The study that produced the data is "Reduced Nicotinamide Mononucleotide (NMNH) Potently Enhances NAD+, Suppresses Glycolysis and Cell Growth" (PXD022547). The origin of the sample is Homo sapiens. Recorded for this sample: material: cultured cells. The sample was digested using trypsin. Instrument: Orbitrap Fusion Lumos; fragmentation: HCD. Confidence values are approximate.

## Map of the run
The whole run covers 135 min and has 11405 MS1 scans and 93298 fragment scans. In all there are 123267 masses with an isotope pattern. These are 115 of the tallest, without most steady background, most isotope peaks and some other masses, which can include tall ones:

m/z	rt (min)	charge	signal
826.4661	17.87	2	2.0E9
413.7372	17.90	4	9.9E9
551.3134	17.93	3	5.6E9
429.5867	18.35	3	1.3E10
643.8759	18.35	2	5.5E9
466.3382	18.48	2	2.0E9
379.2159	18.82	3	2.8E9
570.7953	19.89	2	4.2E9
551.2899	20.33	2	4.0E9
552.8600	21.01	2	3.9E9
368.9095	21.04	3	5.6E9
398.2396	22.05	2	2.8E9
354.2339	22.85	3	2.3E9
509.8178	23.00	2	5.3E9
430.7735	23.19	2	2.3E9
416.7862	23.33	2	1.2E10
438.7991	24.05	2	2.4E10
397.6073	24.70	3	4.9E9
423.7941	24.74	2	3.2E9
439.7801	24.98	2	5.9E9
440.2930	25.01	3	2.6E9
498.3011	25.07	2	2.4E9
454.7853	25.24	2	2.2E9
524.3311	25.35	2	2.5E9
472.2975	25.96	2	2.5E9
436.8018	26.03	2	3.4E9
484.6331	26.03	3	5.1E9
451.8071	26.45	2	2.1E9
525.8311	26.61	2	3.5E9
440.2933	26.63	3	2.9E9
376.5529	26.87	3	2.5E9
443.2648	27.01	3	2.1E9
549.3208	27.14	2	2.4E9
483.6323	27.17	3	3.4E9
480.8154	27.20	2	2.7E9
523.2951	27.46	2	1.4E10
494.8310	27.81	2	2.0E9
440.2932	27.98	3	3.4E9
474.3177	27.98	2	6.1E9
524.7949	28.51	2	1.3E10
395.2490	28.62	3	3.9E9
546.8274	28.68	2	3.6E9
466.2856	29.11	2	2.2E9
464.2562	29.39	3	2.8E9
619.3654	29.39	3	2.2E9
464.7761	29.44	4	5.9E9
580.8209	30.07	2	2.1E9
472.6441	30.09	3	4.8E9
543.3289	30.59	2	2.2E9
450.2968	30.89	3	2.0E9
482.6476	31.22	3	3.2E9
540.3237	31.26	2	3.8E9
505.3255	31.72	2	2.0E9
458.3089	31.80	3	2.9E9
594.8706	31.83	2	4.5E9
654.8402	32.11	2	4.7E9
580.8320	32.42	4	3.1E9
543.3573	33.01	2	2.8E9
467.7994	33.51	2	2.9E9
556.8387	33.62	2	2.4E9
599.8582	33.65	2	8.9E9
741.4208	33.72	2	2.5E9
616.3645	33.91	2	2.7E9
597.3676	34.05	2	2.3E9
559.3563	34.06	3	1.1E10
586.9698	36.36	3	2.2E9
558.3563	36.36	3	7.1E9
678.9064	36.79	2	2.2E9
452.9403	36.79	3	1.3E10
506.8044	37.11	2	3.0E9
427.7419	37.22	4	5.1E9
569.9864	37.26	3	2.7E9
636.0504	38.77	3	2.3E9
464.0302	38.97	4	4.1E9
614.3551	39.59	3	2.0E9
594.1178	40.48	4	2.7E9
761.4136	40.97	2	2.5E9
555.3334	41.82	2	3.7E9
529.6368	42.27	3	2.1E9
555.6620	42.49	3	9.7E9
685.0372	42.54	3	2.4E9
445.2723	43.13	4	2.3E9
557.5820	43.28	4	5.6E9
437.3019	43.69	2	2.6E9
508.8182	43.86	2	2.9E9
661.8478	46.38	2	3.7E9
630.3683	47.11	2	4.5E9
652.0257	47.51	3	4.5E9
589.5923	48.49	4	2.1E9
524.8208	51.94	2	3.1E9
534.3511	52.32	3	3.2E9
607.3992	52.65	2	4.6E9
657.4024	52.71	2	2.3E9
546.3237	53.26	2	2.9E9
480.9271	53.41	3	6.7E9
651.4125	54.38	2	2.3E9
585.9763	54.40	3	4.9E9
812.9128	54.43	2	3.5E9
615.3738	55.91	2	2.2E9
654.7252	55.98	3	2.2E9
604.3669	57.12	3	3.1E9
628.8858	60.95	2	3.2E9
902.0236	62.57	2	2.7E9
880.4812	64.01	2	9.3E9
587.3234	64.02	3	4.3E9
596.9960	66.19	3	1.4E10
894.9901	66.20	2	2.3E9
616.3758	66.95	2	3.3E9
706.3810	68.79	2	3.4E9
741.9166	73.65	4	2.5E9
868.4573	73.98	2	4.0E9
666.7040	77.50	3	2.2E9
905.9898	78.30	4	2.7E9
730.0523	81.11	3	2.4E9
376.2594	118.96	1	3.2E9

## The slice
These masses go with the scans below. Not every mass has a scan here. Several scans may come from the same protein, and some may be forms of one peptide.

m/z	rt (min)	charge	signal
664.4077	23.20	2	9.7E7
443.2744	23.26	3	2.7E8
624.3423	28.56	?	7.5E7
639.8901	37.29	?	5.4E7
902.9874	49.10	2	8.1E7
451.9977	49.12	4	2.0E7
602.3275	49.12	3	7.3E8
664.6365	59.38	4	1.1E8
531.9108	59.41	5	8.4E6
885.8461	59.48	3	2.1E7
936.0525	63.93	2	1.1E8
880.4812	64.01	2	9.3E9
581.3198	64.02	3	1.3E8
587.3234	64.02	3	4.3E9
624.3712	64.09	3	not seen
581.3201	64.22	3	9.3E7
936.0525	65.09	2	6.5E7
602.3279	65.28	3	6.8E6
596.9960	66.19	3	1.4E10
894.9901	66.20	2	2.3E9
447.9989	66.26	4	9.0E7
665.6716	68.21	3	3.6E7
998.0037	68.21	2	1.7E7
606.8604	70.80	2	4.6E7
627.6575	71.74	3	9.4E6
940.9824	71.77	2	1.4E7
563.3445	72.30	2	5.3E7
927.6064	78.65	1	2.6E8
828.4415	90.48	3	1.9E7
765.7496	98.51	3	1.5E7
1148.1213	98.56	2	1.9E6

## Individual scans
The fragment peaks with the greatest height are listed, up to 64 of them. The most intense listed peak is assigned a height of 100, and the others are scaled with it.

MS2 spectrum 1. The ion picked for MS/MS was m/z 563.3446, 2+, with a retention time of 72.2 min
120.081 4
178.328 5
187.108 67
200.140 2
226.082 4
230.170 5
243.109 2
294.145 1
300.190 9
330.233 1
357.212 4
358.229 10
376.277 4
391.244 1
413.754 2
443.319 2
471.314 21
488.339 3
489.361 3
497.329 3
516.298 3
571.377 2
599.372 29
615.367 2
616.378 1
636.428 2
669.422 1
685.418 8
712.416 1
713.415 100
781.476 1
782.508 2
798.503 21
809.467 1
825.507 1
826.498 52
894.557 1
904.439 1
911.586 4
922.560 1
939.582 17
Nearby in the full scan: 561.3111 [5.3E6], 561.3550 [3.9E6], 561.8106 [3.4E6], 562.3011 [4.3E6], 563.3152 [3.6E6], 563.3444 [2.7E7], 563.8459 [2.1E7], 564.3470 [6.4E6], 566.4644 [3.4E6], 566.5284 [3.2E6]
Explained peaks: [(713.415, "b5"), (187.108, "y2"), (826.498, "b6"), (599.372, "b4"), (471.314, "b3"), (798.503, "a6"), (939.582, "b7"), (358.229, "b2"), (300.190, "y3"), (685.418, "a5"), (230.170, "intact tag"), (911.586, "a7"), (443.319, "a3"), (571.377, "a4"), (243.109, "int QN"), (330.233, "a2"), (809.467, "b6-NH3"), (922.560, "b7-NH3")]
First choice: [+229.1629]-GALQNIIPA
How sure: confident, 99%

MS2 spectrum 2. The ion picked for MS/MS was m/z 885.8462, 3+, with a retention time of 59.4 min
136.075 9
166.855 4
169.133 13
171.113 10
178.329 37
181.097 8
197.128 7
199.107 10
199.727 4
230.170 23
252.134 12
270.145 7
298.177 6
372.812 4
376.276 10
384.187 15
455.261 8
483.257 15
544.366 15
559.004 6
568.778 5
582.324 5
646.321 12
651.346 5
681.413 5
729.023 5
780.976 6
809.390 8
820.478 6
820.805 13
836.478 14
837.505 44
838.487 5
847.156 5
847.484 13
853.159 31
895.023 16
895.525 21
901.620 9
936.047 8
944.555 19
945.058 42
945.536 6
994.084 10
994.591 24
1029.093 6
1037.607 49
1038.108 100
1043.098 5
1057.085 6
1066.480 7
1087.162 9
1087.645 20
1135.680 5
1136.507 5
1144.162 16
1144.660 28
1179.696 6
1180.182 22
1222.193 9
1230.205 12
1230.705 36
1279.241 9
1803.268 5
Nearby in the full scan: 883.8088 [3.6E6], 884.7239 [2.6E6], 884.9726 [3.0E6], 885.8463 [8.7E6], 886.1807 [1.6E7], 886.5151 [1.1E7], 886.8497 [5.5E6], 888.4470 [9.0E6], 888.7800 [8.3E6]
Explained peaks: [(1038.108, "y14^2 M+1"), (1037.607, "y14^2"), (837.505, "y10^2"), (945.058, "y12^2 M+1"), (1144.660, "y16^2 M+1"), (994.591, "y13^2 M+1"), (230.170, "intact tag"), (895.525, "y11^2 M+1"), (944.555, "y12^2"), (895.023, "y11^2"), (1144.162, "y16^2"), (544.366, "y3"), (384.187, "int PTAN"), (483.257, "b5"), (820.805, "y18^3 M+1"), (169.133, "a2"), (252.134, "int PTA-H2O"), (1230.205, "y18^2"), (994.084, "y13^2"), (376.276, "y1"), (901.620, "y4"), (455.261, "a5"), (936.047, "y12-NH3^2"), (270.145, "int PTA"), (197.128, "b2"), (820.478, "y18^3"), (1029.093, "y14-NH3^2"), (298.177, "b3"), (780.976, "y9^2"), (1179.696, "y17^2"), (582.324, "b6"), (651.346, "b7-H2O")]
First choice: VPTANVSVVDLTC[+57.0215]RLEK[+229.1629]PAK[+229.1629]
How sure: confident, 99%

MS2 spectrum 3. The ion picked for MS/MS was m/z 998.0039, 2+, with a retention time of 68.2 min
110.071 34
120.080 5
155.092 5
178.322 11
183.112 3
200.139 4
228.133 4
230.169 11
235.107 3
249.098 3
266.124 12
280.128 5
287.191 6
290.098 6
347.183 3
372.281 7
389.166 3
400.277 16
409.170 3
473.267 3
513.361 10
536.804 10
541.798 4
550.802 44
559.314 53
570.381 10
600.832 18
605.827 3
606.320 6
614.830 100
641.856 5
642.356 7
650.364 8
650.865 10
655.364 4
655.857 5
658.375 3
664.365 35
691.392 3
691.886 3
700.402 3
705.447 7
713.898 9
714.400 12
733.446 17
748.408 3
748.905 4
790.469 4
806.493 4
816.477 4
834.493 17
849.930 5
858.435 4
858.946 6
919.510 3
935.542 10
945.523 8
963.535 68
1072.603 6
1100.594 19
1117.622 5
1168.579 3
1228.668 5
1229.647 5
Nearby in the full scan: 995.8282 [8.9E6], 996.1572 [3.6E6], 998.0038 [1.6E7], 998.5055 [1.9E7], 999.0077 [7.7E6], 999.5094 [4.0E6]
Explained peaks: [(614.830, "b9^2"), (963.535, "b7"), (550.802, "b8^2"), (664.365, "b10^2"), (110.071, "immonium H"), (1100.594, "b8"), (733.446, "b5"), (834.493, "b6"), (400.277, "b2"), (714.400, "b11^2 M+1"), (266.124, "int HQ"), (230.169, "intact tag"), (935.542, "a7"), (570.381, "b4"), (513.361, "b3"), (713.898, "b11^2"), (945.523, "b7-H2O"), (705.447, "a5"), (372.281, "a2"), (290.098, "int SSD"), (606.320, "b9-NH3^2"), (1072.603, "a8"), (287.191, "b1"), (655.857, "b10-NH3^2"), (280.128, "y2"), (120.080, "immonium F"), (849.930, "b14-NH3^2"), (806.493, "a6"), (816.477, "b6-H2O"), (541.798, "b8-H2O^2"), (655.364, "b10-H2O^2"), (748.905, "b12-NH3^2"), (200.139, "int QV-CO"), (228.133, "int QV"), (605.827, "b9-H2O^2"), (748.408, "b12-H2O^2"), (389.166, "int VSSD")]
First choice: [+229.1629]-GILGYTEHQVVSSDFN
How sure: confident, 99%

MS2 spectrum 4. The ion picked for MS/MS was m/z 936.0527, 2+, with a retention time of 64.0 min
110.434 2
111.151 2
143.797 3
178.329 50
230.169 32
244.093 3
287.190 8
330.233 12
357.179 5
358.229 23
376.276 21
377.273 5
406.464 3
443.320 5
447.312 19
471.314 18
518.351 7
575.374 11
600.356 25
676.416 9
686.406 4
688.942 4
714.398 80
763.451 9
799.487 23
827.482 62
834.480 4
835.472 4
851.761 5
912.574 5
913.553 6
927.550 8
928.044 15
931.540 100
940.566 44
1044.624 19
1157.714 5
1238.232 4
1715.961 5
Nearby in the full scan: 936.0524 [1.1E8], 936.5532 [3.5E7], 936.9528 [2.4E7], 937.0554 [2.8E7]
Explained peaks: [(931.540, "y8"), (714.398, "b5"), (827.482, "b6"), (940.566, "b7"), (230.169, "intact tag"), (600.356, "b4"), (799.487, "a6"), (358.229, "b2"), (376.276, "y1"), (1044.624, "y9"), (447.312, "y2"), (471.314, "b3"), (928.044, "p-NH3^2 M+1"), (330.233, "a2"), (575.374, "y4"), (763.451, "y6"), (676.416, "y5"), (287.190, "b1"), (927.550, "p-NH3^2"), (518.351, "y3"), (443.320, "a3"), (912.574, "a7"), (357.179, "int LQ[+0.9840]N"), (1157.714, "y10"), (834.480, "y7"), (686.406, "a5"), (244.093, "int Q[+0.9840]N")]
First choice: [+229.1629]-GALQ[+0.9840]NIIPASTGAAK[+229.1629]
How sure: probable, 95%
Other possibilities: [+229.1629]-GALQN[+0.9840]IIPASTGAAK[+229.1629] - unlikely, 5%
Too few site-determining ions to place the modification firmly.

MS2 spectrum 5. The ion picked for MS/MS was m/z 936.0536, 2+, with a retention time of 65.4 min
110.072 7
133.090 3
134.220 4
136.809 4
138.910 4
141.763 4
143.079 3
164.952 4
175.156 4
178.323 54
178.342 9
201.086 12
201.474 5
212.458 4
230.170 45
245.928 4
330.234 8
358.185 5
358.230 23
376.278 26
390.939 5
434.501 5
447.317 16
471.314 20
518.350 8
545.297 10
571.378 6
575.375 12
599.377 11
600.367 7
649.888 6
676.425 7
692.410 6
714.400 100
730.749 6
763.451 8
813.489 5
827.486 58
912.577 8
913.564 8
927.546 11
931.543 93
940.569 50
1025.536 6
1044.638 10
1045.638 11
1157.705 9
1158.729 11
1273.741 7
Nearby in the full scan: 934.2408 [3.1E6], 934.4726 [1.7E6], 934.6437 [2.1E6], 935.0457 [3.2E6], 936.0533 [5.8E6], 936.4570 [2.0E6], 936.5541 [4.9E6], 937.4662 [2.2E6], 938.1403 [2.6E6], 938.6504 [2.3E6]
Same precursor as scan 4. A modification may sit on another residue here, which would move the fragments between the two sites. Shared peaks include that scan's y2, y3, y4, y5, y6, y8, y9 and y10.
Explained peaks: [(714.400, "b5"), (931.543, "y8"), (827.486, "b6"), (940.569, "b7"), (230.170, "intact tag"), (376.278, "y1"), (358.230, "b2"), (471.314, "b3"), (447.317, "y2"), (575.375, "y4"), (927.546, "p-NH3^2"), (599.377, "b4"), (1045.638, "y9 M+1"), (1044.638, "y9"), (1157.705, "y10"), (763.451, "y6"), (330.234, "a2"), (912.577, "a7"), (518.350, "y3"), (676.425, "y5"), (571.378, "a4")]
First choice: [+229.1629]-GALQN[+0.9840]IIPASTGAAK[+229.1629]
How sure: probable, 95%
Other possibilities: [+229.1629]-GALQ[+0.9840]NIIPASTGAAK[+229.1629] - unlikely, 5%
Too few site-determining ions to place the modification firmly.

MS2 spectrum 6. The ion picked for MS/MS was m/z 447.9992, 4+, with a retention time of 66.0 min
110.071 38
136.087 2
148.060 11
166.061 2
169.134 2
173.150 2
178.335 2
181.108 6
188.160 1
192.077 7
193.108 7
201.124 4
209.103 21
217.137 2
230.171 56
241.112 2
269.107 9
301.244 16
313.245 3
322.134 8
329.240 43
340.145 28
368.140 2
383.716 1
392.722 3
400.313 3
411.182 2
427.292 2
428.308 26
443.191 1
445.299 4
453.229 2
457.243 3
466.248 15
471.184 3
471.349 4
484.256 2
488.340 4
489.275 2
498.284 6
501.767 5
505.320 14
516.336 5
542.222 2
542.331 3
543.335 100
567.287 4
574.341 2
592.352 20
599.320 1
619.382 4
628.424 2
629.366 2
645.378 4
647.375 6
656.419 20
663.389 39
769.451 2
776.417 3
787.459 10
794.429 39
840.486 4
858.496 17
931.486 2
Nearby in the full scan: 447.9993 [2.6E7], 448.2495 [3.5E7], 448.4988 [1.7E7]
Explained peaks: [(543.335, "b3"), (230.171, "intact tag"), (329.240, "b1"), (794.429, "y5"), (663.389, "y4"), (110.071, "immonium H"), (340.145, "int MAH"), (428.308, "b2"), (209.103, "int AH"), (656.419, "b4"), (592.352, "y3"), (858.496, "b6"), (301.244, "a1"), (466.248, "y6^2"), (505.320, "y2"), (148.060, "y1"), (787.459, "b5"), (269.107, "int HM"), (181.108, "int AH-CO"), (647.375, "int MASK[+229.1629]"), (498.284, "b7^2"), (516.336, "int ASK[+229.1629]"), (501.767, "y7^2"), (567.287, "y8^2"), (645.378, "y4-H2O"), (445.299, "int SK[+229.1629]"), (840.486, "b6-H2O"), (400.313, "a2"), (776.417, "y5-H2O"), (457.243, "y6-H2O^2"), (471.184, "int MAHM"), (931.486, "y6"), (574.341, "y3-H2O"), (241.112, "int HM-CO"), (769.451, "b5-H2O"), (628.424, "a4"), (489.275, "b7-H2O^2"), (453.229, "int LMAH"), (411.182, "int AHMA"), (599.320, "b9^2")]
First choice: [+229.1629]-VVDLMAHMASK[+229.1629]E
How sure: confident, 99%

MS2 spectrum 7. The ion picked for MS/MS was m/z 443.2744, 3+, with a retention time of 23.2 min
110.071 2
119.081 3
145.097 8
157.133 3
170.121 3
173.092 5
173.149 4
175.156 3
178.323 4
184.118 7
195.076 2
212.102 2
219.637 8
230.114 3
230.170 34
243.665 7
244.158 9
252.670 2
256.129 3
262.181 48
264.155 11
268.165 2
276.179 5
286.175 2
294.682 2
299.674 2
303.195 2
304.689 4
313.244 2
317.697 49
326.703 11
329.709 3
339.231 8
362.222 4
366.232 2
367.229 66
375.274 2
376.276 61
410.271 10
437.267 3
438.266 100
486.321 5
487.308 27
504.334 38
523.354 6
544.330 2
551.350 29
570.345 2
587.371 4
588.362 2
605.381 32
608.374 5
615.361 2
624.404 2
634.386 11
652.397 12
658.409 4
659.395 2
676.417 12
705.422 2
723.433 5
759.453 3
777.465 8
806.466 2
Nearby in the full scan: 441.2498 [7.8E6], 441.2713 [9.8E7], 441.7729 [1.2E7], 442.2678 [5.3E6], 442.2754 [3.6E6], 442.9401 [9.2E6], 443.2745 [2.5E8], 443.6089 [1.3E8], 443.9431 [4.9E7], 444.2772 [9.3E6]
Explained peaks: [(438.266, "b2"), (367.229, "b1"), (376.276, "y1"), (317.697, "b4-H2O^2"), (504.334, "y2"), (230.170, "intact tag"), (605.381, "y3"), (551.350, "b3"), (487.308, "y2-NH3"), (652.397, "b4"), (676.417, "y4"), (634.386, "b4-H2O"), (326.703, "b4^2"), (410.271, "a2"), (244.158, "y2-NH3^2"), (339.231, "a1"), (219.637, "b2^2"), (145.097, "int TA-CO"), (777.465, "y5"), (184.118, "b1^2"), (523.354, "a3"), (276.179, "b3^2"), (486.321, "y2-H2O"), (173.092, "int TA"), (723.433, "b5"), (658.409, "y4-H2O"), (362.222, "b5^2"), (587.371, "y3-H2O"), (759.453, "y5-H2O"), (230.114, "int TQ"), (437.267, "p-H2O^3"), (329.709, "y4-H2O^2"), (705.422, "b5-H2O"), (294.682, "y3-NH3^2"), (303.195, "y3^2"), (806.466, "b6-H2O"), (659.395, "y4-NH3"), (212.102, "int TQ-H2O"), (268.165, "int AIT-H2O"), (286.175, "int AIT"), (110.071, "immonium H"), (252.670, "y2^2"), (624.404, "a4")]
First choice: [+229.1629]-HAITATQK[+229.1629]
How sure: confident, 99%

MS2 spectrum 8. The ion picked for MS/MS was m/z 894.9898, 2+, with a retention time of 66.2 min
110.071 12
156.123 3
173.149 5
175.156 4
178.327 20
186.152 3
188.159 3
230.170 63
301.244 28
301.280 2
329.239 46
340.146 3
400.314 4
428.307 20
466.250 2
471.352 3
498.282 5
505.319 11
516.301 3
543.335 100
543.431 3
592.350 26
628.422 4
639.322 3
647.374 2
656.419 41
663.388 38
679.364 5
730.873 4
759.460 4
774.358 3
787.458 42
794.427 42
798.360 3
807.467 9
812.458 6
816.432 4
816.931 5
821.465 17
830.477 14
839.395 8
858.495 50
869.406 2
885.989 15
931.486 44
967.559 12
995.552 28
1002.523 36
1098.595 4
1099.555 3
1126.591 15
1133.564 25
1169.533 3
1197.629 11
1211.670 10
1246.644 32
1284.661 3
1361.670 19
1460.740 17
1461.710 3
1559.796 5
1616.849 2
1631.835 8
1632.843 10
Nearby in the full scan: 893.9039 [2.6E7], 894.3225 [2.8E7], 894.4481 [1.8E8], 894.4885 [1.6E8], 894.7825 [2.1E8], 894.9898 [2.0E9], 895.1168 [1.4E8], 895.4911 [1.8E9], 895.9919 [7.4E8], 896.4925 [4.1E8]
The same neutral mass as scan 6, at another charge and at about the same time. Shared peaks include that scan's b6, b7^2, y2, y3, y4, y5, y6 and y6^2.
Explained peaks: [(543.335, "b3"), (230.170, "intact tag"), (858.495, "b6"), (329.239, "b1"), (931.486, "y6"), (787.458, "b5"), (794.427, "y5"), (656.419, "b4"), (663.388, "y4"), (1002.523, "y7"), (1246.644, "y9"), (301.244, "a1"), (995.552, "b7"), (592.350, "y3"), (1133.564, "y8"), (428.307, "b2"), (1361.670, "y10"), (1460.740, "y11"), (821.465, "b11^2"), (1126.591, "b8"), (885.989, "p-H2O^2"), (967.559, "a7"), (110.071, "immonium H"), (1197.629, "b9"), (505.319, "y2"), (812.458, "b11-H2O^2"), (498.282, "b7^2"), (400.314, "a2"), (759.460, "a5"), (1098.595, "a8"), (730.873, "y11^2"), (628.422, "a4"), (340.146, "int MAH"), (1284.661, "b10"), (466.250, "y6^2"), (647.374, "int MASK[+229.1629]")]
First choice: [+229.1629]-VVDLMAHMASK[+229.1629]E
How sure: confident, 99%

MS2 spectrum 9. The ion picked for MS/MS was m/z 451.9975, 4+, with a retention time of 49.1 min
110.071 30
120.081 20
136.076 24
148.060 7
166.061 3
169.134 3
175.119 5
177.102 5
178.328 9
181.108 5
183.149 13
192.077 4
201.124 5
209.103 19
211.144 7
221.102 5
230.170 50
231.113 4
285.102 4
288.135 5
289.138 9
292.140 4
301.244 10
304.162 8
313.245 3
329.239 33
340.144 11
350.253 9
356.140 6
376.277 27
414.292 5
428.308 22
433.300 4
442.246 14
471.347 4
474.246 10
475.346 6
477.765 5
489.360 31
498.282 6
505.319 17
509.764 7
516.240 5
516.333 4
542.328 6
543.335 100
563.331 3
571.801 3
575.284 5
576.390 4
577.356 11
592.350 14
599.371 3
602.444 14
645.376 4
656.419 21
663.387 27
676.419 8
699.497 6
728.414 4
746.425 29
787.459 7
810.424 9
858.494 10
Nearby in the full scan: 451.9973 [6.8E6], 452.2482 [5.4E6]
Against scan 6, the neutral mass is about 15.99 Da heavier. Recurring here: that scan's b4, b5, b6, b7^2, y1, y2, y3 and y4. Moved by the same mass, divided by the ion's charge: scan 6's y5 to 810.424, y6^2 to 474.246, y7^2 to 509.764, y8^2 to 575.284.
Explained peaks: [(543.335, "b3"), (230.170, "intact tag"), (329.239, "b1"), (110.071, "immonium H"), (746.425, "y5-CH4SO"), (663.387, "y4"), (428.308, "b2"), (656.419, "b4"), (209.103, "int AH"), (505.319, "y2"), (442.246, "y6-CH4SO^2"), (592.350, "y3"), (340.144, "int MAH"), (301.244, "a1"), (474.246, "y6^2"), (858.494, "b6"), (810.424, "y5"), (148.060, "y1"), (509.764, "y7^2"), (787.459, "b5"), (356.140, "int AHM[+15.9949]"), (498.282, "b7^2"), (181.108, "int AH-CO"), (575.284, "y8^2"), (477.765, "y7-CH4SO^2"), (645.376, "y4-H2O"), (516.333, "int ASK[+229.1629]"), (285.102, "int HM[+15.9949]"), (571.801, "b8^2")]
First choice: [+229.1629]-VVDLMAHM[+15.9949]ASK[+229.1629]E
How sure: confident, 99%

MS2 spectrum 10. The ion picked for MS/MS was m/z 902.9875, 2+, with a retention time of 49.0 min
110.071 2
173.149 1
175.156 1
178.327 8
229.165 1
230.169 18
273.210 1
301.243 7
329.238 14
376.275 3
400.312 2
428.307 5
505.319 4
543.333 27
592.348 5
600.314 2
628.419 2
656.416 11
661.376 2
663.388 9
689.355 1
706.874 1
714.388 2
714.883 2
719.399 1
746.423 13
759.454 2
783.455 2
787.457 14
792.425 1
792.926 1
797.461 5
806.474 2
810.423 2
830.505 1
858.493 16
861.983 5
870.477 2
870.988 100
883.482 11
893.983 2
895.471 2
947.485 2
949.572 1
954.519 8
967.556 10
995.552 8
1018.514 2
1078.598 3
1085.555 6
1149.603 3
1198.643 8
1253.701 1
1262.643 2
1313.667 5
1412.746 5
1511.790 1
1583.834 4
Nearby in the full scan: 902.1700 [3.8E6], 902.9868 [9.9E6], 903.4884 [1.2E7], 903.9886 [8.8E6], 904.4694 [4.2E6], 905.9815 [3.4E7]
The same neutral mass as scan 9, at another charge and at about the same time. Shared peaks include scan 9's b3, b4, b5, b6, y2, y3, y4 and y5.
Explained peaks: [(870.988, "p-CH4SO^2"), (543.333, "b3"), (230.169, "intact tag"), (858.493, "b6"), (787.457, "b5"), (329.238, "b1"), (746.423, "y5-CH4SO"), (656.416, "b4"), (883.482, "y6-CH4SO"), (967.556, "a7"), (663.388, "y4"), (1198.643, "y9-CH4SO"), (995.552, "b7"), (954.519, "y7-CH4SO"), (301.243, "a1"), (1085.555, "y8-CH4SO"), (1412.746, "y11-CH4SO"), (428.307, "b2"), (1313.667, "y10-CH4SO"), (592.348, "y3"), (505.319, "y2"), (893.983, "p-H2O^2"), (947.485, "y6"), (1018.514, "y7"), (110.071, "immonium H"), (400.312, "a2"), (810.423, "y5"), (1262.643, "y9"), (628.419, "a4"), (830.505, "a6")]
First choice: [+229.1629]-VVDLMAHM[+15.9949]ASK[+229.1629]E
How sure: confident, 99%

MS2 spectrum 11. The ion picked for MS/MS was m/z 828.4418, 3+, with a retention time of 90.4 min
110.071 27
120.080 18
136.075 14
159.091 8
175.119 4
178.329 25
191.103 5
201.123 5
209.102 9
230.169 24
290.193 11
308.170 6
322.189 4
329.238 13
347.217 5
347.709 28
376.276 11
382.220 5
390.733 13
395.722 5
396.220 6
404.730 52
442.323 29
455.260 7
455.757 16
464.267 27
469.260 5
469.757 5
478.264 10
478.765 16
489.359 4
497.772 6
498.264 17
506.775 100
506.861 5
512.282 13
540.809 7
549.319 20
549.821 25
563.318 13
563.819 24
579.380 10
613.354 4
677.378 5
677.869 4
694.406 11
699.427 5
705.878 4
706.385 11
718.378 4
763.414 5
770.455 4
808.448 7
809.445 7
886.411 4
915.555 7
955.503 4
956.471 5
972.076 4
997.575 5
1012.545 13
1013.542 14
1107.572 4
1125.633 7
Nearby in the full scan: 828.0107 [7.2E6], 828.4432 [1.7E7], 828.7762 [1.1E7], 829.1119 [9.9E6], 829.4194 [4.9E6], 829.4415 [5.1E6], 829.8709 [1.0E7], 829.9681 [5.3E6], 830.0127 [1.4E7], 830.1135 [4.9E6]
Explained peaks: [(506.775, "b7^2"), (404.730, "b5^2"), (442.323, "b2"), (347.709, "b4^2"), (110.071, "immonium H"), (230.169, "intact tag"), (120.080, "immonium F"), (498.264, "b7-NH3^2"), (1013.542, "b7 M+1"), (1012.545, "b7"), (329.238, "b1"), (563.318, "b8^2"), (512.282, "y5"), (290.193, "b3^2"), (694.406, "b4"), (478.264, "b6^2"), (579.380, "b3"), (209.102, "int HA"), (1125.633, "b8"), (809.445, "b5 M+1"), (808.448, "b5"), (308.170, "int VHA"), (396.220, "b5-NH3^2"), (497.772, "b7-H2O^2"), (201.123, "int TV"), (469.757, "b6-NH3^2"), (677.378, "b10^2"), (469.260, "b6-H2O^2"), (395.722, "b5-H2O^2"), (191.103, "y2"), (705.878, "b11^2"), (955.503, "b6"), (322.189, "int HAI")]
First choice: [+229.1629]-VIHDNFGIVEGLM[+15.9949]TTVHAITA
How sure: confident, 99%

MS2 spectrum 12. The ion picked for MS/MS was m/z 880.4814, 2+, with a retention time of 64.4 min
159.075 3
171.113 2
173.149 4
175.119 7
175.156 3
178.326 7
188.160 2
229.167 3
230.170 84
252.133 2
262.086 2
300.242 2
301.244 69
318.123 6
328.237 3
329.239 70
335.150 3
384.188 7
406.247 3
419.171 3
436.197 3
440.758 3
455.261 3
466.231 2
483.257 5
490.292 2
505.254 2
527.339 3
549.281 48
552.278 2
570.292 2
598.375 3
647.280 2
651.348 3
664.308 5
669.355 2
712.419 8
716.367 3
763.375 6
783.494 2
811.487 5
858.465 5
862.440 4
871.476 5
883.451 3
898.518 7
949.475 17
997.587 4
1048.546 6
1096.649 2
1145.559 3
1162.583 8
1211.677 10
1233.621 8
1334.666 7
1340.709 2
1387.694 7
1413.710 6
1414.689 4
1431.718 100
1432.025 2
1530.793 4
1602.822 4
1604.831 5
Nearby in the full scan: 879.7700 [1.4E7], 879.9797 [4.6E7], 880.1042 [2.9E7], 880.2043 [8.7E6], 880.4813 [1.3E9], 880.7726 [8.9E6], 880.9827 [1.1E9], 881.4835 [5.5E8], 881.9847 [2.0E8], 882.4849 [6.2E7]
Explained peaks: [(1431.718, "y13"), (230.170, "intact tag"), (329.239, "b1"), (301.244, "a1"), (549.281, "y4"), (949.475, "y8"), (1211.677, "b10"), (1233.621, "y11"), (1162.583, "y10"), (712.419, "b5"), (175.119, "y1"), (898.518, "b7"), (1334.666, "y12"), (384.188, "int PTAN"), (763.375, "y6"), (1413.710, "y13-H2O"), (318.123, "y2-NH3"), (1048.546, "y9"), (483.257, "int PTANV"), (811.487, "b6"), (871.476, "p-H2O^2"), (664.308, "y5"), (1414.689, "y13-NH3"), (862.440, "y7"), (997.587, "b8"), (419.171, "y3-NH3"), (527.339, "b3"), (436.197, "y3"), (598.375, "b4"), (335.150, "y2"), (716.367, "y13^2"), (1145.559, "y10-NH3"), (262.086, "int TC[+57.0215]"), (647.280, "y5-NH3"), (1096.649, "b9"), (466.231, "y8-H2O^2"), (783.494, "a6")]
First choice: [+229.1629]-VPTANVSVVDLTC[+57.0215]R
How sure: confident, 99%

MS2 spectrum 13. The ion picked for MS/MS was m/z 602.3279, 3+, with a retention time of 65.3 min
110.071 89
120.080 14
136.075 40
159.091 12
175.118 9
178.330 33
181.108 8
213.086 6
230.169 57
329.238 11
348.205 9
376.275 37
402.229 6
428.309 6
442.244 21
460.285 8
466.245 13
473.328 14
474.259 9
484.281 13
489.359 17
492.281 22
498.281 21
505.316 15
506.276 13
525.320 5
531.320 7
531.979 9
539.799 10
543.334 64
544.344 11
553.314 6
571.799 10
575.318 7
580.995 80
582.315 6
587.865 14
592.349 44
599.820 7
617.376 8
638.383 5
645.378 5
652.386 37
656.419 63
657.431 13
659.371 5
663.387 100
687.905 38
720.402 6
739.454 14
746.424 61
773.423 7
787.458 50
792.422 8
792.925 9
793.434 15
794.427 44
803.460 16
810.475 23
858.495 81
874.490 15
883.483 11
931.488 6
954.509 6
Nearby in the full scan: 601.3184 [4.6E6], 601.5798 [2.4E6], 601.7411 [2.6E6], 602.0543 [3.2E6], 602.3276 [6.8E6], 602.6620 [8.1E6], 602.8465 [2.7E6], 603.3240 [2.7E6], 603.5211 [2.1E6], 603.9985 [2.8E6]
Same neutral mass as scan 9, at another charge, but 16 min later. A modification may sit on another residue here, which would move the fragments between the two sites. Recurring here: scan 9's b1, b2, b3, b4, b8^2, y2, y3 and y4.
Explained peaks: [(663.387, "y4"), (110.071, "immonium H"), (580.995, "p-CH4SO^3"), (543.334, "b3"), (656.419, "b4"), (230.169, "intact tag"), (592.349, "y3"), (794.427, "y5"), (803.460, "b5"), (505.316, "y2"), (874.490, "b6"), (739.454, "b5-CH4SO"), (466.245, "y6^2"), (506.276, "b7^2"), (329.238, "b1"), (571.799, "b8^2"), (575.318, "y3-NH3"), (428.309, "b2"), (931.488, "y6"), (525.320, "b3-H2O"), (645.378, "y4-H2O")]
First choice: [+229.1629]-VVDLM[+15.9949]AHMASK[+229.1629]E
How sure: confident, 99%

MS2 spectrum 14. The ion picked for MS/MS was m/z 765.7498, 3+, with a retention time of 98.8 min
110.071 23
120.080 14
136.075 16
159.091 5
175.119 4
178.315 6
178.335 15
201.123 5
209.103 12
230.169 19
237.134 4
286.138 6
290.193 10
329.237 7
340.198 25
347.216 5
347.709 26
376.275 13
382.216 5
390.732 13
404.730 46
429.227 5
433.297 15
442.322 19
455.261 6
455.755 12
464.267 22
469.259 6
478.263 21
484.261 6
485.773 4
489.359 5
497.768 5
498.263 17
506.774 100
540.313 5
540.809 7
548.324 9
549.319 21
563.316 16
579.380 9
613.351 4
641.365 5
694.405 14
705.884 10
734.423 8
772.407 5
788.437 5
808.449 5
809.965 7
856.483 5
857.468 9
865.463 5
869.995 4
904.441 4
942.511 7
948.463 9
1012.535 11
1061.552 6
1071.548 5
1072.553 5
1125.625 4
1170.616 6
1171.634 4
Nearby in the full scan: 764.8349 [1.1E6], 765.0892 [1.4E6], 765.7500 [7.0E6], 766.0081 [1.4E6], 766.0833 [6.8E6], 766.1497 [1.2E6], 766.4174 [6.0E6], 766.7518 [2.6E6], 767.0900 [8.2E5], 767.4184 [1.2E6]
Compared with scan 11, this peptide measures about 188.08 Da lighter. The peaks in common include scan 11's b5, b5^2, b6^2, b7, b7^2, b8, b8^2 and b11^2.
Explained peaks: [(506.774, "b7^2"), (404.730, "b5^2"), (347.709, "b4^2"), (340.198, "y3"), (110.071, "immonium H"), (478.263, "b6^2"), (230.169, "intact tag"), (442.322, "b2"), (498.263, "b7-NH3^2"), (563.316, "b8^2"), (120.080, "immonium F"), (694.405, "b4"), (209.103, "int HA"), (1012.535, "b7"), (290.193, "b3^2"), (705.884, "b11^2"), (579.380, "b3"), (329.237, "b1"), (942.511, "y9"), (286.138, "int VEG"), (1170.616, "y11"), (469.259, "b6-H2O^2"), (1072.553, "y10 M+1"), (201.123, "int TV"), (808.449, "b5"), (497.768, "b7-H2O^2"), (641.365, "y6"), (1071.548, "y10"), (540.313, "y5"), (772.407, "y7"), (1125.625, "b8"), (237.134, "int VH")]
First choice: [+229.1629]-VIHDNFGIVEGLMTTVHAI
How sure: confident, 99%

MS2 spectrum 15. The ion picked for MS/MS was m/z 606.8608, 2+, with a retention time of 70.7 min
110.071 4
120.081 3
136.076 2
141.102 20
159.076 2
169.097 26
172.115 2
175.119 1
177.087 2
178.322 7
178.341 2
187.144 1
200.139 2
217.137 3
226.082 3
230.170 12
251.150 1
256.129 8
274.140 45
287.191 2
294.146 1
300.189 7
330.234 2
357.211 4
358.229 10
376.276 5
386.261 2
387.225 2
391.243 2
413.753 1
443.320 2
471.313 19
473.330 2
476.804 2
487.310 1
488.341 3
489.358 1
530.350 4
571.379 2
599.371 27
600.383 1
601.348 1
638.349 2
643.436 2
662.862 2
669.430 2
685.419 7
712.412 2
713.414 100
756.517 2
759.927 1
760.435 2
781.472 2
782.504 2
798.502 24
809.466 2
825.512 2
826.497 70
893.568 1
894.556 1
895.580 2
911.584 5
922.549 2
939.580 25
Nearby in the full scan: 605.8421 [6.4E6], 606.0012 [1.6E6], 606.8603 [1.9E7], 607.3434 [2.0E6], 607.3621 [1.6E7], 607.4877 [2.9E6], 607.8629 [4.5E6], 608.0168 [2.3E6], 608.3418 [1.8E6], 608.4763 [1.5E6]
Compared with scan 1, the neutral mass is about 87.03 Da heavier. Recurring here: that scan's b2, b3, b4, b5, b6 and b7. Shifted by that mass: scan 1's y2 to 274.140 (y3 here), y3 to 387.225 (y4 here).
Explained peaks: [(713.414, "b5"), (826.497, "b6"), (274.140, "y3"), (599.371, "b4"), (169.097, "int PA"), (939.580, "b7"), (798.502, "a6"), (141.102, "int PA-CO"), (471.313, "b3"), (230.170, "intact tag"), (358.229, "b2"), (256.129, "y3-H2O"), (685.419, "a5"), (911.584, "a7"), (387.225, "y4"), (443.320, "a3"), (571.379, "a4"), (922.549, "b7-NH3"), (177.087, "y2"), (809.466, "b6-NH3"), (159.076, "y2-H2O"), (330.234, "a2"), (287.191, "b1")]
First choice: [+229.1629]-GALQNIIPAS
How sure: confident, 99%

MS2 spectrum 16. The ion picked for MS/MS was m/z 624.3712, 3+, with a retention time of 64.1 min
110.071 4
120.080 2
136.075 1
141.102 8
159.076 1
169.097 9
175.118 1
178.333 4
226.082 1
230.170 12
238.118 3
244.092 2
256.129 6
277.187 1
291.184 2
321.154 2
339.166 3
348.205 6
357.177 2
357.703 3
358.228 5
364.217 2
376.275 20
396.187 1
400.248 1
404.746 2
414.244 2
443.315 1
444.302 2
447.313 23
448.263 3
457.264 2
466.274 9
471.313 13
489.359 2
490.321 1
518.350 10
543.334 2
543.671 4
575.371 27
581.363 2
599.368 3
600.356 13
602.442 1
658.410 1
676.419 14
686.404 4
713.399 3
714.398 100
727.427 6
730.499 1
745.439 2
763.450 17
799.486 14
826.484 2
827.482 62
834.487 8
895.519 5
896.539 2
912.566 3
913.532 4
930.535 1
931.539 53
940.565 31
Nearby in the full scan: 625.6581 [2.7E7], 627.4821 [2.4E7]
Same neutral mass as scan 5, at another charge. Recurring here: scan 5's b7, y1, y2, y3, y4, y5, y6 and y8.
Explained peaks: [(714.398, "b5"), (827.482, "b6"), (931.539, "y8"), (940.565, "b7"), (575.371, "y4"), (447.313, "y2"), (376.275, "y1"), (763.450, "y6"), (799.486, "a6"), (676.419, "y5"), (471.313, "b3"), (230.170, "intact tag"), (518.350, "y3"), (466.274, "y8^2"), (169.097, "int PA"), (141.102, "int PA-CO"), (834.487, "y7"), (256.129, "int PAS"), (358.228, "b2"), (913.532, "y8-H2O"), (686.404, "a5"), (912.566, "a7"), (238.118, "int PAS-H2O"), (599.368, "b4"), (457.264, "y8-H2O^2"), (581.363, "b4-H2O"), (357.177, "int LQN[+0.9840]"), (244.092, "int QN[+0.9840]"), (745.439, "y6-H2O"), (443.315, "a3"), (658.410, "y5-H2O"), (159.076, "int AS")]
First choice: [+229.1629]-GALQN[+0.9840]IIPASTGAAK[+229.1629]
How sure: possible, 60%
Other possibilities: [+229.1629]-GALQ[+0.9840]NIIPASTGAAK[+229.1629] - possible, 40%
Too few site-determining ions to place the modification firmly.

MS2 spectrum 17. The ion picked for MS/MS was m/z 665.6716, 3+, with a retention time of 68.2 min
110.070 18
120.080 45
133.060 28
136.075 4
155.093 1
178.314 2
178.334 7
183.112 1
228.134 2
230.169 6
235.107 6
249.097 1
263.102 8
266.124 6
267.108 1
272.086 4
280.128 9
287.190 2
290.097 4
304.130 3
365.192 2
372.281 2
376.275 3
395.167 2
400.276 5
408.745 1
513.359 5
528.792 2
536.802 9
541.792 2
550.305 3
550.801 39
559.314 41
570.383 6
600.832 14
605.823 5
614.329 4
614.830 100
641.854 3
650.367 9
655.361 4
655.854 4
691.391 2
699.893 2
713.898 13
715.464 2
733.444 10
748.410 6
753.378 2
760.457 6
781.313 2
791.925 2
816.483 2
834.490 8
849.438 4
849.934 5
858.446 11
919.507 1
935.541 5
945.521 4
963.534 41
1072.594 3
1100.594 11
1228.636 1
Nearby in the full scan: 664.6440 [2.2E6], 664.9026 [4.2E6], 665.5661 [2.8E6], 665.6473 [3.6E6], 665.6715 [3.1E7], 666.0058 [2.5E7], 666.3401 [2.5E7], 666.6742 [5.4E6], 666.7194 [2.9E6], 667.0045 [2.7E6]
Same neutral mass as scan 3, in a different charge state and at about the same time. Recurring here: that scan's b5, b6, b7, b8, b8^2, b9^2, b11^2 and y2.
Explained peaks: [(614.830, "b9^2"), (120.080, "immonium F"), (963.534, "b7"), (550.801, "b8^2"), (133.060, "y1"), (110.070, "immonium H"), (713.898, "b11^2"), (1100.594, "b8"), (858.446, "b14^2"), (733.444, "b5"), (280.128, "y2"), (263.102, "y2-NH3"), (834.490, "b6"), (570.383, "b4"), (748.410, "b12-H2O^2"), (266.124, "int HQ"), (230.169, "intact tag"), (935.541, "a7"), (400.276, "b2"), (513.359, "b3"), (605.823, "b9-H2O^2"), (849.934, "b14-NH3^2"), (945.521, "b7-H2O"), (290.097, "int SSD"), (272.086, "int SSD-H2O"), (136.075, "immonium Y"), (655.854, "b10-NH3^2"), (655.361, "b10-H2O^2"), (849.438, "b14-H2O^2"), (1072.594, "a8"), (228.134, "int QV"), (365.192, "int HQV"), (287.190, "b1"), (816.483, "b6-H2O"), (541.792, "b8-H2O^2"), (791.925, "b13-H2O^2"), (372.281, "a2"), (395.167, "int EHQ"), (249.097, "int EH-H2O"), (267.108, "int EH")]
First choice: [+229.1629]-GILGYTEHQVVSSDFN
How sure: confident, 99%

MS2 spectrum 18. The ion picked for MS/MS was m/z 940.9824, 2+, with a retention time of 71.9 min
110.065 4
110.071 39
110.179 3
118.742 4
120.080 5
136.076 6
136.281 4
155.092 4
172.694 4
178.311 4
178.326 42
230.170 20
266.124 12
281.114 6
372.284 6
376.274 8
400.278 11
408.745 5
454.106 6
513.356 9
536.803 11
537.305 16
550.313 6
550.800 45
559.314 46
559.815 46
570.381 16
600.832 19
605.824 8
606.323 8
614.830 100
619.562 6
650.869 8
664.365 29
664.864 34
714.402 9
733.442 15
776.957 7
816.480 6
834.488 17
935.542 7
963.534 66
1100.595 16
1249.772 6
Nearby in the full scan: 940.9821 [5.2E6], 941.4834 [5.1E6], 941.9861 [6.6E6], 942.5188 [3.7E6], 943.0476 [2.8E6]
Compared with scan 17, the neutral mass is about 114.04 Da lighter. The peaks in common include that scan's b3, b4, b5, b6, b7, b8, b8^2 and b9^2.
Explained peaks: [(614.830, "b9^2"), (963.534, "b7"), (550.800, "b8^2"), (110.071, "immonium H"), (664.864, "b10^2 M+1"), (664.365, "b10^2"), (230.170, "intact tag"), (834.488, "b6"), (1100.595, "b8"), (570.381, "b4"), (733.442, "b5"), (266.124, "int HQ"), (400.278, "b2"), (513.356, "b3"), (606.323, "b9-NH3^2"), (605.824, "b9-H2O^2"), (935.542, "a7"), (816.480, "b6-H2O"), (136.076, "immonium Y"), (372.284, "a2"), (281.114, "y2"), (120.080, "immonium F")]
First choice: [+229.1629]-GILGYTEHQVVSSDF
How sure: confident, 99%

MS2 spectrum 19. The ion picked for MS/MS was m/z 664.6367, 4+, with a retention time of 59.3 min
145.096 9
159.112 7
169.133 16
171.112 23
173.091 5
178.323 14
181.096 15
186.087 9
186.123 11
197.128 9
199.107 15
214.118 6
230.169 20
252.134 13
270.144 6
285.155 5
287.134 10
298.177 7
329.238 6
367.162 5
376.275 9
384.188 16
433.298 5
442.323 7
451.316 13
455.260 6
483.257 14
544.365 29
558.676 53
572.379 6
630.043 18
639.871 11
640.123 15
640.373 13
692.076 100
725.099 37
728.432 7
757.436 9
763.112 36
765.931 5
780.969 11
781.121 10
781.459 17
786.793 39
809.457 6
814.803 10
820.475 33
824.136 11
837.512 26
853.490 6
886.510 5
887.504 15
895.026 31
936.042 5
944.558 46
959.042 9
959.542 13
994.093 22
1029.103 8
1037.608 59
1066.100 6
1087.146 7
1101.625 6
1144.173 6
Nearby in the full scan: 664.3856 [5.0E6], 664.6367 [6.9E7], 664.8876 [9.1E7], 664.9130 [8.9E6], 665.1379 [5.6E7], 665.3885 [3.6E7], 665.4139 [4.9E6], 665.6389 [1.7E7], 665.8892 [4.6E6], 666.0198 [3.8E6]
The same neutral mass as scan 2, at another charge and at about the same time. Recurring here: that scan's y9^2, y10^2, y11^2, y12^2, y13^2, y14^2, y16^2 and y18^3.
Explained peaks: [(692.076, "y14^3"), (1037.608, "y14^2"), (558.676, "y10^3"), (944.558, "y12^2"), (786.793, "y17^3"), (725.099, "y15^3"), (763.112, "y16^3"), (820.475, "y18^3"), (895.026, "y11^2"), (544.365, "y3"), (837.512, "y10^2"), (171.112, "int PT-CO"), (994.093, "y13^2"), (230.169, "intact tag"), (630.043, "y12^3"), (384.188, "int PTAN"), (169.133, "a2"), (640.123, "y19^4 M+1"), (199.107, "int PT"), (181.096, "int PT-H2O"), (483.257, "b5"), (252.134, "int PTA-H2O"), (640.373, "y19^4 M+2"), (451.316, "y4^2"), (780.969, "y9^2"), (186.123, "int NV-CO"), (639.871, "y19^4"), (287.134, "int TAN"), (197.128, "b2"), (145.096, "int TA-CO"), (376.275, "y1"), (186.087, "int AN"), (1029.103, "y14-NH3^2"), (1087.146, "y15^2"), (298.177, "b3"), (214.118, "int NV"), (270.144, "int PTA"), (455.260, "a5"), (572.379, "y6^2"), (1144.173, "y16^2"), (886.510, "y11-NH3^2"), (285.155, "int ANV"), (936.042, "y12-NH3^2"), (173.091, "int TA")]
First choice: VPTANVSVVDLTC[+57.0215]RLEK[+229.1629]PAK[+229.1629]
How sure: confident, 99%

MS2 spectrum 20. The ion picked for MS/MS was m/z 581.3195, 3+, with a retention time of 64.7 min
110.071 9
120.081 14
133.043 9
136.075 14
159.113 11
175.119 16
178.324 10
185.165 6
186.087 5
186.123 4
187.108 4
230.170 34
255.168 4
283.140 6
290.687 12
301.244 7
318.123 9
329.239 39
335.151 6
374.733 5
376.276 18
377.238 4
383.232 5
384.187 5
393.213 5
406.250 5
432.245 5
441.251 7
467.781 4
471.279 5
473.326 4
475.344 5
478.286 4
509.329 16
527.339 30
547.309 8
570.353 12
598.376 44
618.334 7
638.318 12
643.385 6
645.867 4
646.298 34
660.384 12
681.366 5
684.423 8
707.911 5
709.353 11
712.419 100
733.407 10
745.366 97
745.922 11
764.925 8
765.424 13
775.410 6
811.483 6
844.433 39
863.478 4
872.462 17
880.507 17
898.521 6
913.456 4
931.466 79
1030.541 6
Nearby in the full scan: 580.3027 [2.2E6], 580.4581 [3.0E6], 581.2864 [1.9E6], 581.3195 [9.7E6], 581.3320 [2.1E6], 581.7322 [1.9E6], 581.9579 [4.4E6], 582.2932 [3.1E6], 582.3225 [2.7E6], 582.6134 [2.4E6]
Relative to scan 12, the neutral mass is about 18.01 Da lighter. The peaks in common include that scan's b1, b3, b4, b5, b6, b7, y1 and y2. Shifted by that mass: that scan's y5 to 646.298, y6 to 745.366, y7 to 844.433, y8 to 931.466, y9 to 1030.541.
Explained peaks: [(712.419, "b5"), (745.366, "y6"), (931.466, "y8"), (598.376, "b4"), (844.433, "y7"), (329.239, "b1"), (230.170, "intact tag"), (646.298, "y5"), (527.339, "b3"), (880.507, "b7-H2O"), (509.329, "b3-H2O"), (175.119, "y1"), (159.113, "int VS-CO"), (133.043, "immonium C(cam)"), (318.123, "y2-NH3"), (684.423, "a5"), (301.244, "a1"), (898.521, "b7"), (1030.541, "y9"), (811.483, "b6"), (335.151, "y2"), (186.087, "int AN"), (384.187, "int PTAN"), (187.108, "int VS"), (913.456, "y8-H2O")]
First choice: [+229.1629]-VPTANVSVVD[-18.0106]LTC[+57.0215]R
How sure: possible, 60%
Other possibilities: [+229.1629]-VPTANVSVVDLT[-18.0106]C[+57.0215]R - unlikely, 25%
Too few site-determining ions to place the modification firmly.

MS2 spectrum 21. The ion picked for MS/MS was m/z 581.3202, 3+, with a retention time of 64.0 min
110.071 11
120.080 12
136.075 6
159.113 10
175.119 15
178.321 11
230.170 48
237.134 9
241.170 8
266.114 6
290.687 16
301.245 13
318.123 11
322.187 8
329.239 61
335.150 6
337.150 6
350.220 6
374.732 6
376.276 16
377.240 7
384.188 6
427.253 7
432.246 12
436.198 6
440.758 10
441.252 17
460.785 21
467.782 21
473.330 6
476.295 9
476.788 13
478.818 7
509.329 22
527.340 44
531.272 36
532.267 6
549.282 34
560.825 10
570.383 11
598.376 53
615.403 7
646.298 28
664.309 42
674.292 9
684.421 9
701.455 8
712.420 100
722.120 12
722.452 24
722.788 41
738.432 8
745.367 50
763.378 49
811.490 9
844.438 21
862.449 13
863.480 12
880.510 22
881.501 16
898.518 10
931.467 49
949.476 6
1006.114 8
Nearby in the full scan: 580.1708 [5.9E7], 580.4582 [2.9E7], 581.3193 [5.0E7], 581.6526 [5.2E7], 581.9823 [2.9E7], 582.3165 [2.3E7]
Against scan 12, the neutral mass is about 18.01 Da lighter. Recurring here: that scan's b6, y1, y2, y3, y4, y5, y6 and y7. Shifted by that mass: that scan's b7 to 880.510, y8 to 931.467.
Explained peaks: [(712.420, "b5"), (329.239, "b1"), (598.376, "b4"), (745.367, "y6-H2O"), (931.467, "y8"), (763.378, "y6"), (230.170, "intact tag"), (527.340, "b3"), (664.309, "y5"), (531.272, "y4-H2O"), (549.282, "y4"), (646.298, "y5-H2O"), (509.329, "b3-H2O"), (880.510, "b7"), (844.438, "y7-H2O"), (175.119, "y1"), (301.245, "a1"), (862.449, "y7"), (863.480, "b7-NH3"), (570.383, "a4"), (318.123, "y2-NH3"), (684.421, "a5"), (811.490, "b6"), (427.253, "int VVDL"), (335.150, "y2"), (436.198, "y3"), (384.188, "int PTAN")]
First choice: [+229.1629]-VPTANVS[-18.0106]VVDLTC[+57.0215]R
How sure: possible, 50%
Other possibilities: [+229.1629]-VPTANVSVVD[-18.0106]LTC[+57.0215]R - unlikely, 35%
Too few site-determining ions to place the modification firmly.

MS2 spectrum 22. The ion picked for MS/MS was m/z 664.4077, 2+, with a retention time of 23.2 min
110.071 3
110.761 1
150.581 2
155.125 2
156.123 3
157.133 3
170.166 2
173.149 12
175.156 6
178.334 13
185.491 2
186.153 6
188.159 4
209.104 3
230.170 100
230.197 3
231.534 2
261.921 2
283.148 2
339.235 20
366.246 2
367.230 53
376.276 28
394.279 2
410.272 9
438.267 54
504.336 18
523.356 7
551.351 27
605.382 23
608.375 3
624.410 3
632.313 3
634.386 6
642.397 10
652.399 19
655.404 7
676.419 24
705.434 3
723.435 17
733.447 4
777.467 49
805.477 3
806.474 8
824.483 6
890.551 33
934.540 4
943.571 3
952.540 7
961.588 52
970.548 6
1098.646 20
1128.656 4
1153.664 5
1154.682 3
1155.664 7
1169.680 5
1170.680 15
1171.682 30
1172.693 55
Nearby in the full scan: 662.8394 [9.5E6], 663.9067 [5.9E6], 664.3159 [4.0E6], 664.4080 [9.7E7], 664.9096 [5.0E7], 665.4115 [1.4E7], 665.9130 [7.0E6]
The same neutral mass as scan 7, at another charge and at about the same time. The peaks in common include that scan's b3, b4, b5, y1, y2, y3, y4 and y5.
Explained peaks: [(230.170, "intact tag"), (438.267, "b2"), (367.230, "b1"), (961.588, "y7"), (777.467, "y5"), (890.551, "y6"), (376.276, "y1"), (551.351, "b3"), (676.419, "y4"), (605.382, "y3"), (339.235, "a1"), (652.399, "b4"), (504.336, "y2"), (723.435, "b5"), (410.272, "a2"), (806.474, "b6-H2O"), (655.404, "p-H2O^2"), (523.356, "a3"), (952.540, "b7"), (634.386, "b4-H2O"), (824.483, "b6"), (934.540, "b7-H2O"), (943.571, "y7-H2O"), (110.071, "immonium H")]
First choice: [+229.1629]-HAITATQK[+229.1629]
How sure: confident, 99%

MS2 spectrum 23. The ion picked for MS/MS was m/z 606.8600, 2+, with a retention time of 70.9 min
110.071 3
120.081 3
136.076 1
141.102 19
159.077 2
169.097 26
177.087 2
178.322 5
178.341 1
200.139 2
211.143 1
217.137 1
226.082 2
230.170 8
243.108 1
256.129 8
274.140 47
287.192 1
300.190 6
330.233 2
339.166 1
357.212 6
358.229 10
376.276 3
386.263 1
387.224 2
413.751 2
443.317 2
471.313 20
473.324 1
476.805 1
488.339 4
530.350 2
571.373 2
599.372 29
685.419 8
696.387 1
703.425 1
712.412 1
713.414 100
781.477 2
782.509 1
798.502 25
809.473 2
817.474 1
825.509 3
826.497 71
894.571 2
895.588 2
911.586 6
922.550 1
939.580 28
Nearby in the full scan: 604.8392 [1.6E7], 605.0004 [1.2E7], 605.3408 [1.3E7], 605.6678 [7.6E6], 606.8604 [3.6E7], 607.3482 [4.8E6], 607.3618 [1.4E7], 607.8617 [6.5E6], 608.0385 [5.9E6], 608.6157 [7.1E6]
Same precursor as scan 15 and at about the same time. Shared peaks include that scan's b3, b4, b5, b6, b7, y2, y3 and y4.
Explained peaks: [(713.414, "b5"), (826.497, "b6"), (274.140, "y3"), (599.372, "b4"), (939.580, "b7"), (169.097, "int PA"), (798.502, "a6"), (471.313, "b3"), (141.102, "int PA-CO"), (358.229, "b2"), (256.129, "y3-H2O"), (230.170, "intact tag"), (685.419, "a5"), (911.586, "a7"), (177.087, "y2"), (387.224, "y4"), (571.373, "a4"), (443.317, "a3"), (330.233, "a2"), (159.077, "y2-H2O"), (809.473, "b6-NH3"), (922.550, "b7-NH3"), (696.387, "b5-NH3"), (243.108, "int QN"), (287.192, "b1"), (211.143, "int IP")]
First choice: [+229.1629]-GALQNIIPAS
How sure: confident, 99%

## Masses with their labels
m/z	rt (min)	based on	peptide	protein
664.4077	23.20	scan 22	[+229.1629]-HAITATQK[+229.1629]	GAPDH
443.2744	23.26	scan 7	[+229.1629]-HAITATQK[+229.1629]	GAPDH
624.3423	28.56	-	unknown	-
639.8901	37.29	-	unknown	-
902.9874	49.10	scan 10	[+229.1629]-VVDLMAHM[+15.9949]ASK[+229.1629]E	GAPDH
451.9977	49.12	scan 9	[+229.1629]-VVDLMAHM[+15.9949]ASK[+229.1629]E	GAPDH
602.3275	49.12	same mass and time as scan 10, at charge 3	[+229.1629]-VVDLMAHM[+15.9949]ASK[+229.1629]E	GAPDH
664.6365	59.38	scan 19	VPTANVSVVDLTC[+57.0215]RLEK[+229.1629]PAK[+229.1629]	GAPDH
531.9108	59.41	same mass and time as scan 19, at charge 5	VPTANVSVVDLTC[+57.0215]RLEK[+229.1629]PAK[+229.1629]	GAPDH
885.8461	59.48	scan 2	VPTANVSVVDLTC[+57.0215]RLEK[+229.1629]PAK[+229.1629]	GAPDH
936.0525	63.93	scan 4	[+229.1629]-GALQ[+0.9840]NIIPASTGAAK[+229.1629] (site uncertain)	GAPDH
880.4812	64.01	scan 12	[+229.1629]-VPTANVSVVDLTC[+57.0215]R	GAPDH
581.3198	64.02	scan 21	[+229.1629]-VPTANVS[-18.0106]VVDLTC[+57.0215]R (site uncertain)	GAPDH
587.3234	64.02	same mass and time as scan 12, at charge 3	[+229.1629]-VPTANVSVVDLTC[+57.0215]R	GAPDH
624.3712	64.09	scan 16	[+229.1629]-GALQN[+0.9840]IIPASTGAAK[+229.1629] (site uncertain)	GAPDH
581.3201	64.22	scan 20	[+229.1629]-VPTANVSVVD[-18.0106]LTC[+57.0215]R (site uncertain)	GAPDH
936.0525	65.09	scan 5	[+229.1629]-GALQN[+0.9840]IIPASTGAAK[+229.1629] (site uncertain)	GAPDH
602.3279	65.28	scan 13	[+229.1629]-VVDLM[+15.9949]AHMASK[+229.1629]E	GAPDH
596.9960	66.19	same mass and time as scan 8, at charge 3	[+229.1629]-VVDLMAHMASK[+229.1629]E	GAPDH
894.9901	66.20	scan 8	[+229.1629]-VVDLMAHMASK[+229.1629]E	GAPDH
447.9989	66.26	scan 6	[+229.1629]-VVDLMAHMASK[+229.1629]E	GAPDH
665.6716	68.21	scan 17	[+229.1629]-GILGYTEHQVVSSDFN	GAPDH
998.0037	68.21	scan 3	[+229.1629]-GILGYTEHQVVSSDFN	GAPDH
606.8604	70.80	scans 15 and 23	[+229.1629]-GALQNIIPAS	GAPDH
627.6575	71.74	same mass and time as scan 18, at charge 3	[+229.1629]-GILGYTEHQVVSSDF	GAPDH
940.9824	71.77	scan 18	[+229.1629]-GILGYTEHQVVSSDF	GAPDH
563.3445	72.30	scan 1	[+229.1629]-GALQNIIPA	GAPDH
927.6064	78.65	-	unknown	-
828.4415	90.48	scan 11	[+229.1629]-VIHDNFGIVEGLM[+15.9949]TTVHAITA	GAPDH
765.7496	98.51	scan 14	[+229.1629]-VIHDNFGIVEGLMTTVHAI	GAPDH
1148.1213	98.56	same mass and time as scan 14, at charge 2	[+229.1629]-VIHDNFGIVEGLMTTVHAI	GAPDH

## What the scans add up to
- Scans 1, 2, 3, 4, 5, 6, 7, 8, 9, 10, 11, 12, 13, 14, 15, 16, 17, 18, 19, 20, 21, 22 and 23: 11 peptides of Glyceraldehyde-3-phosphate dehydrogenase (GAPDH, P04406). These scans cover residues 163-186, 201-215, 235-254, 272-287 and 324-335 of its 335 residues.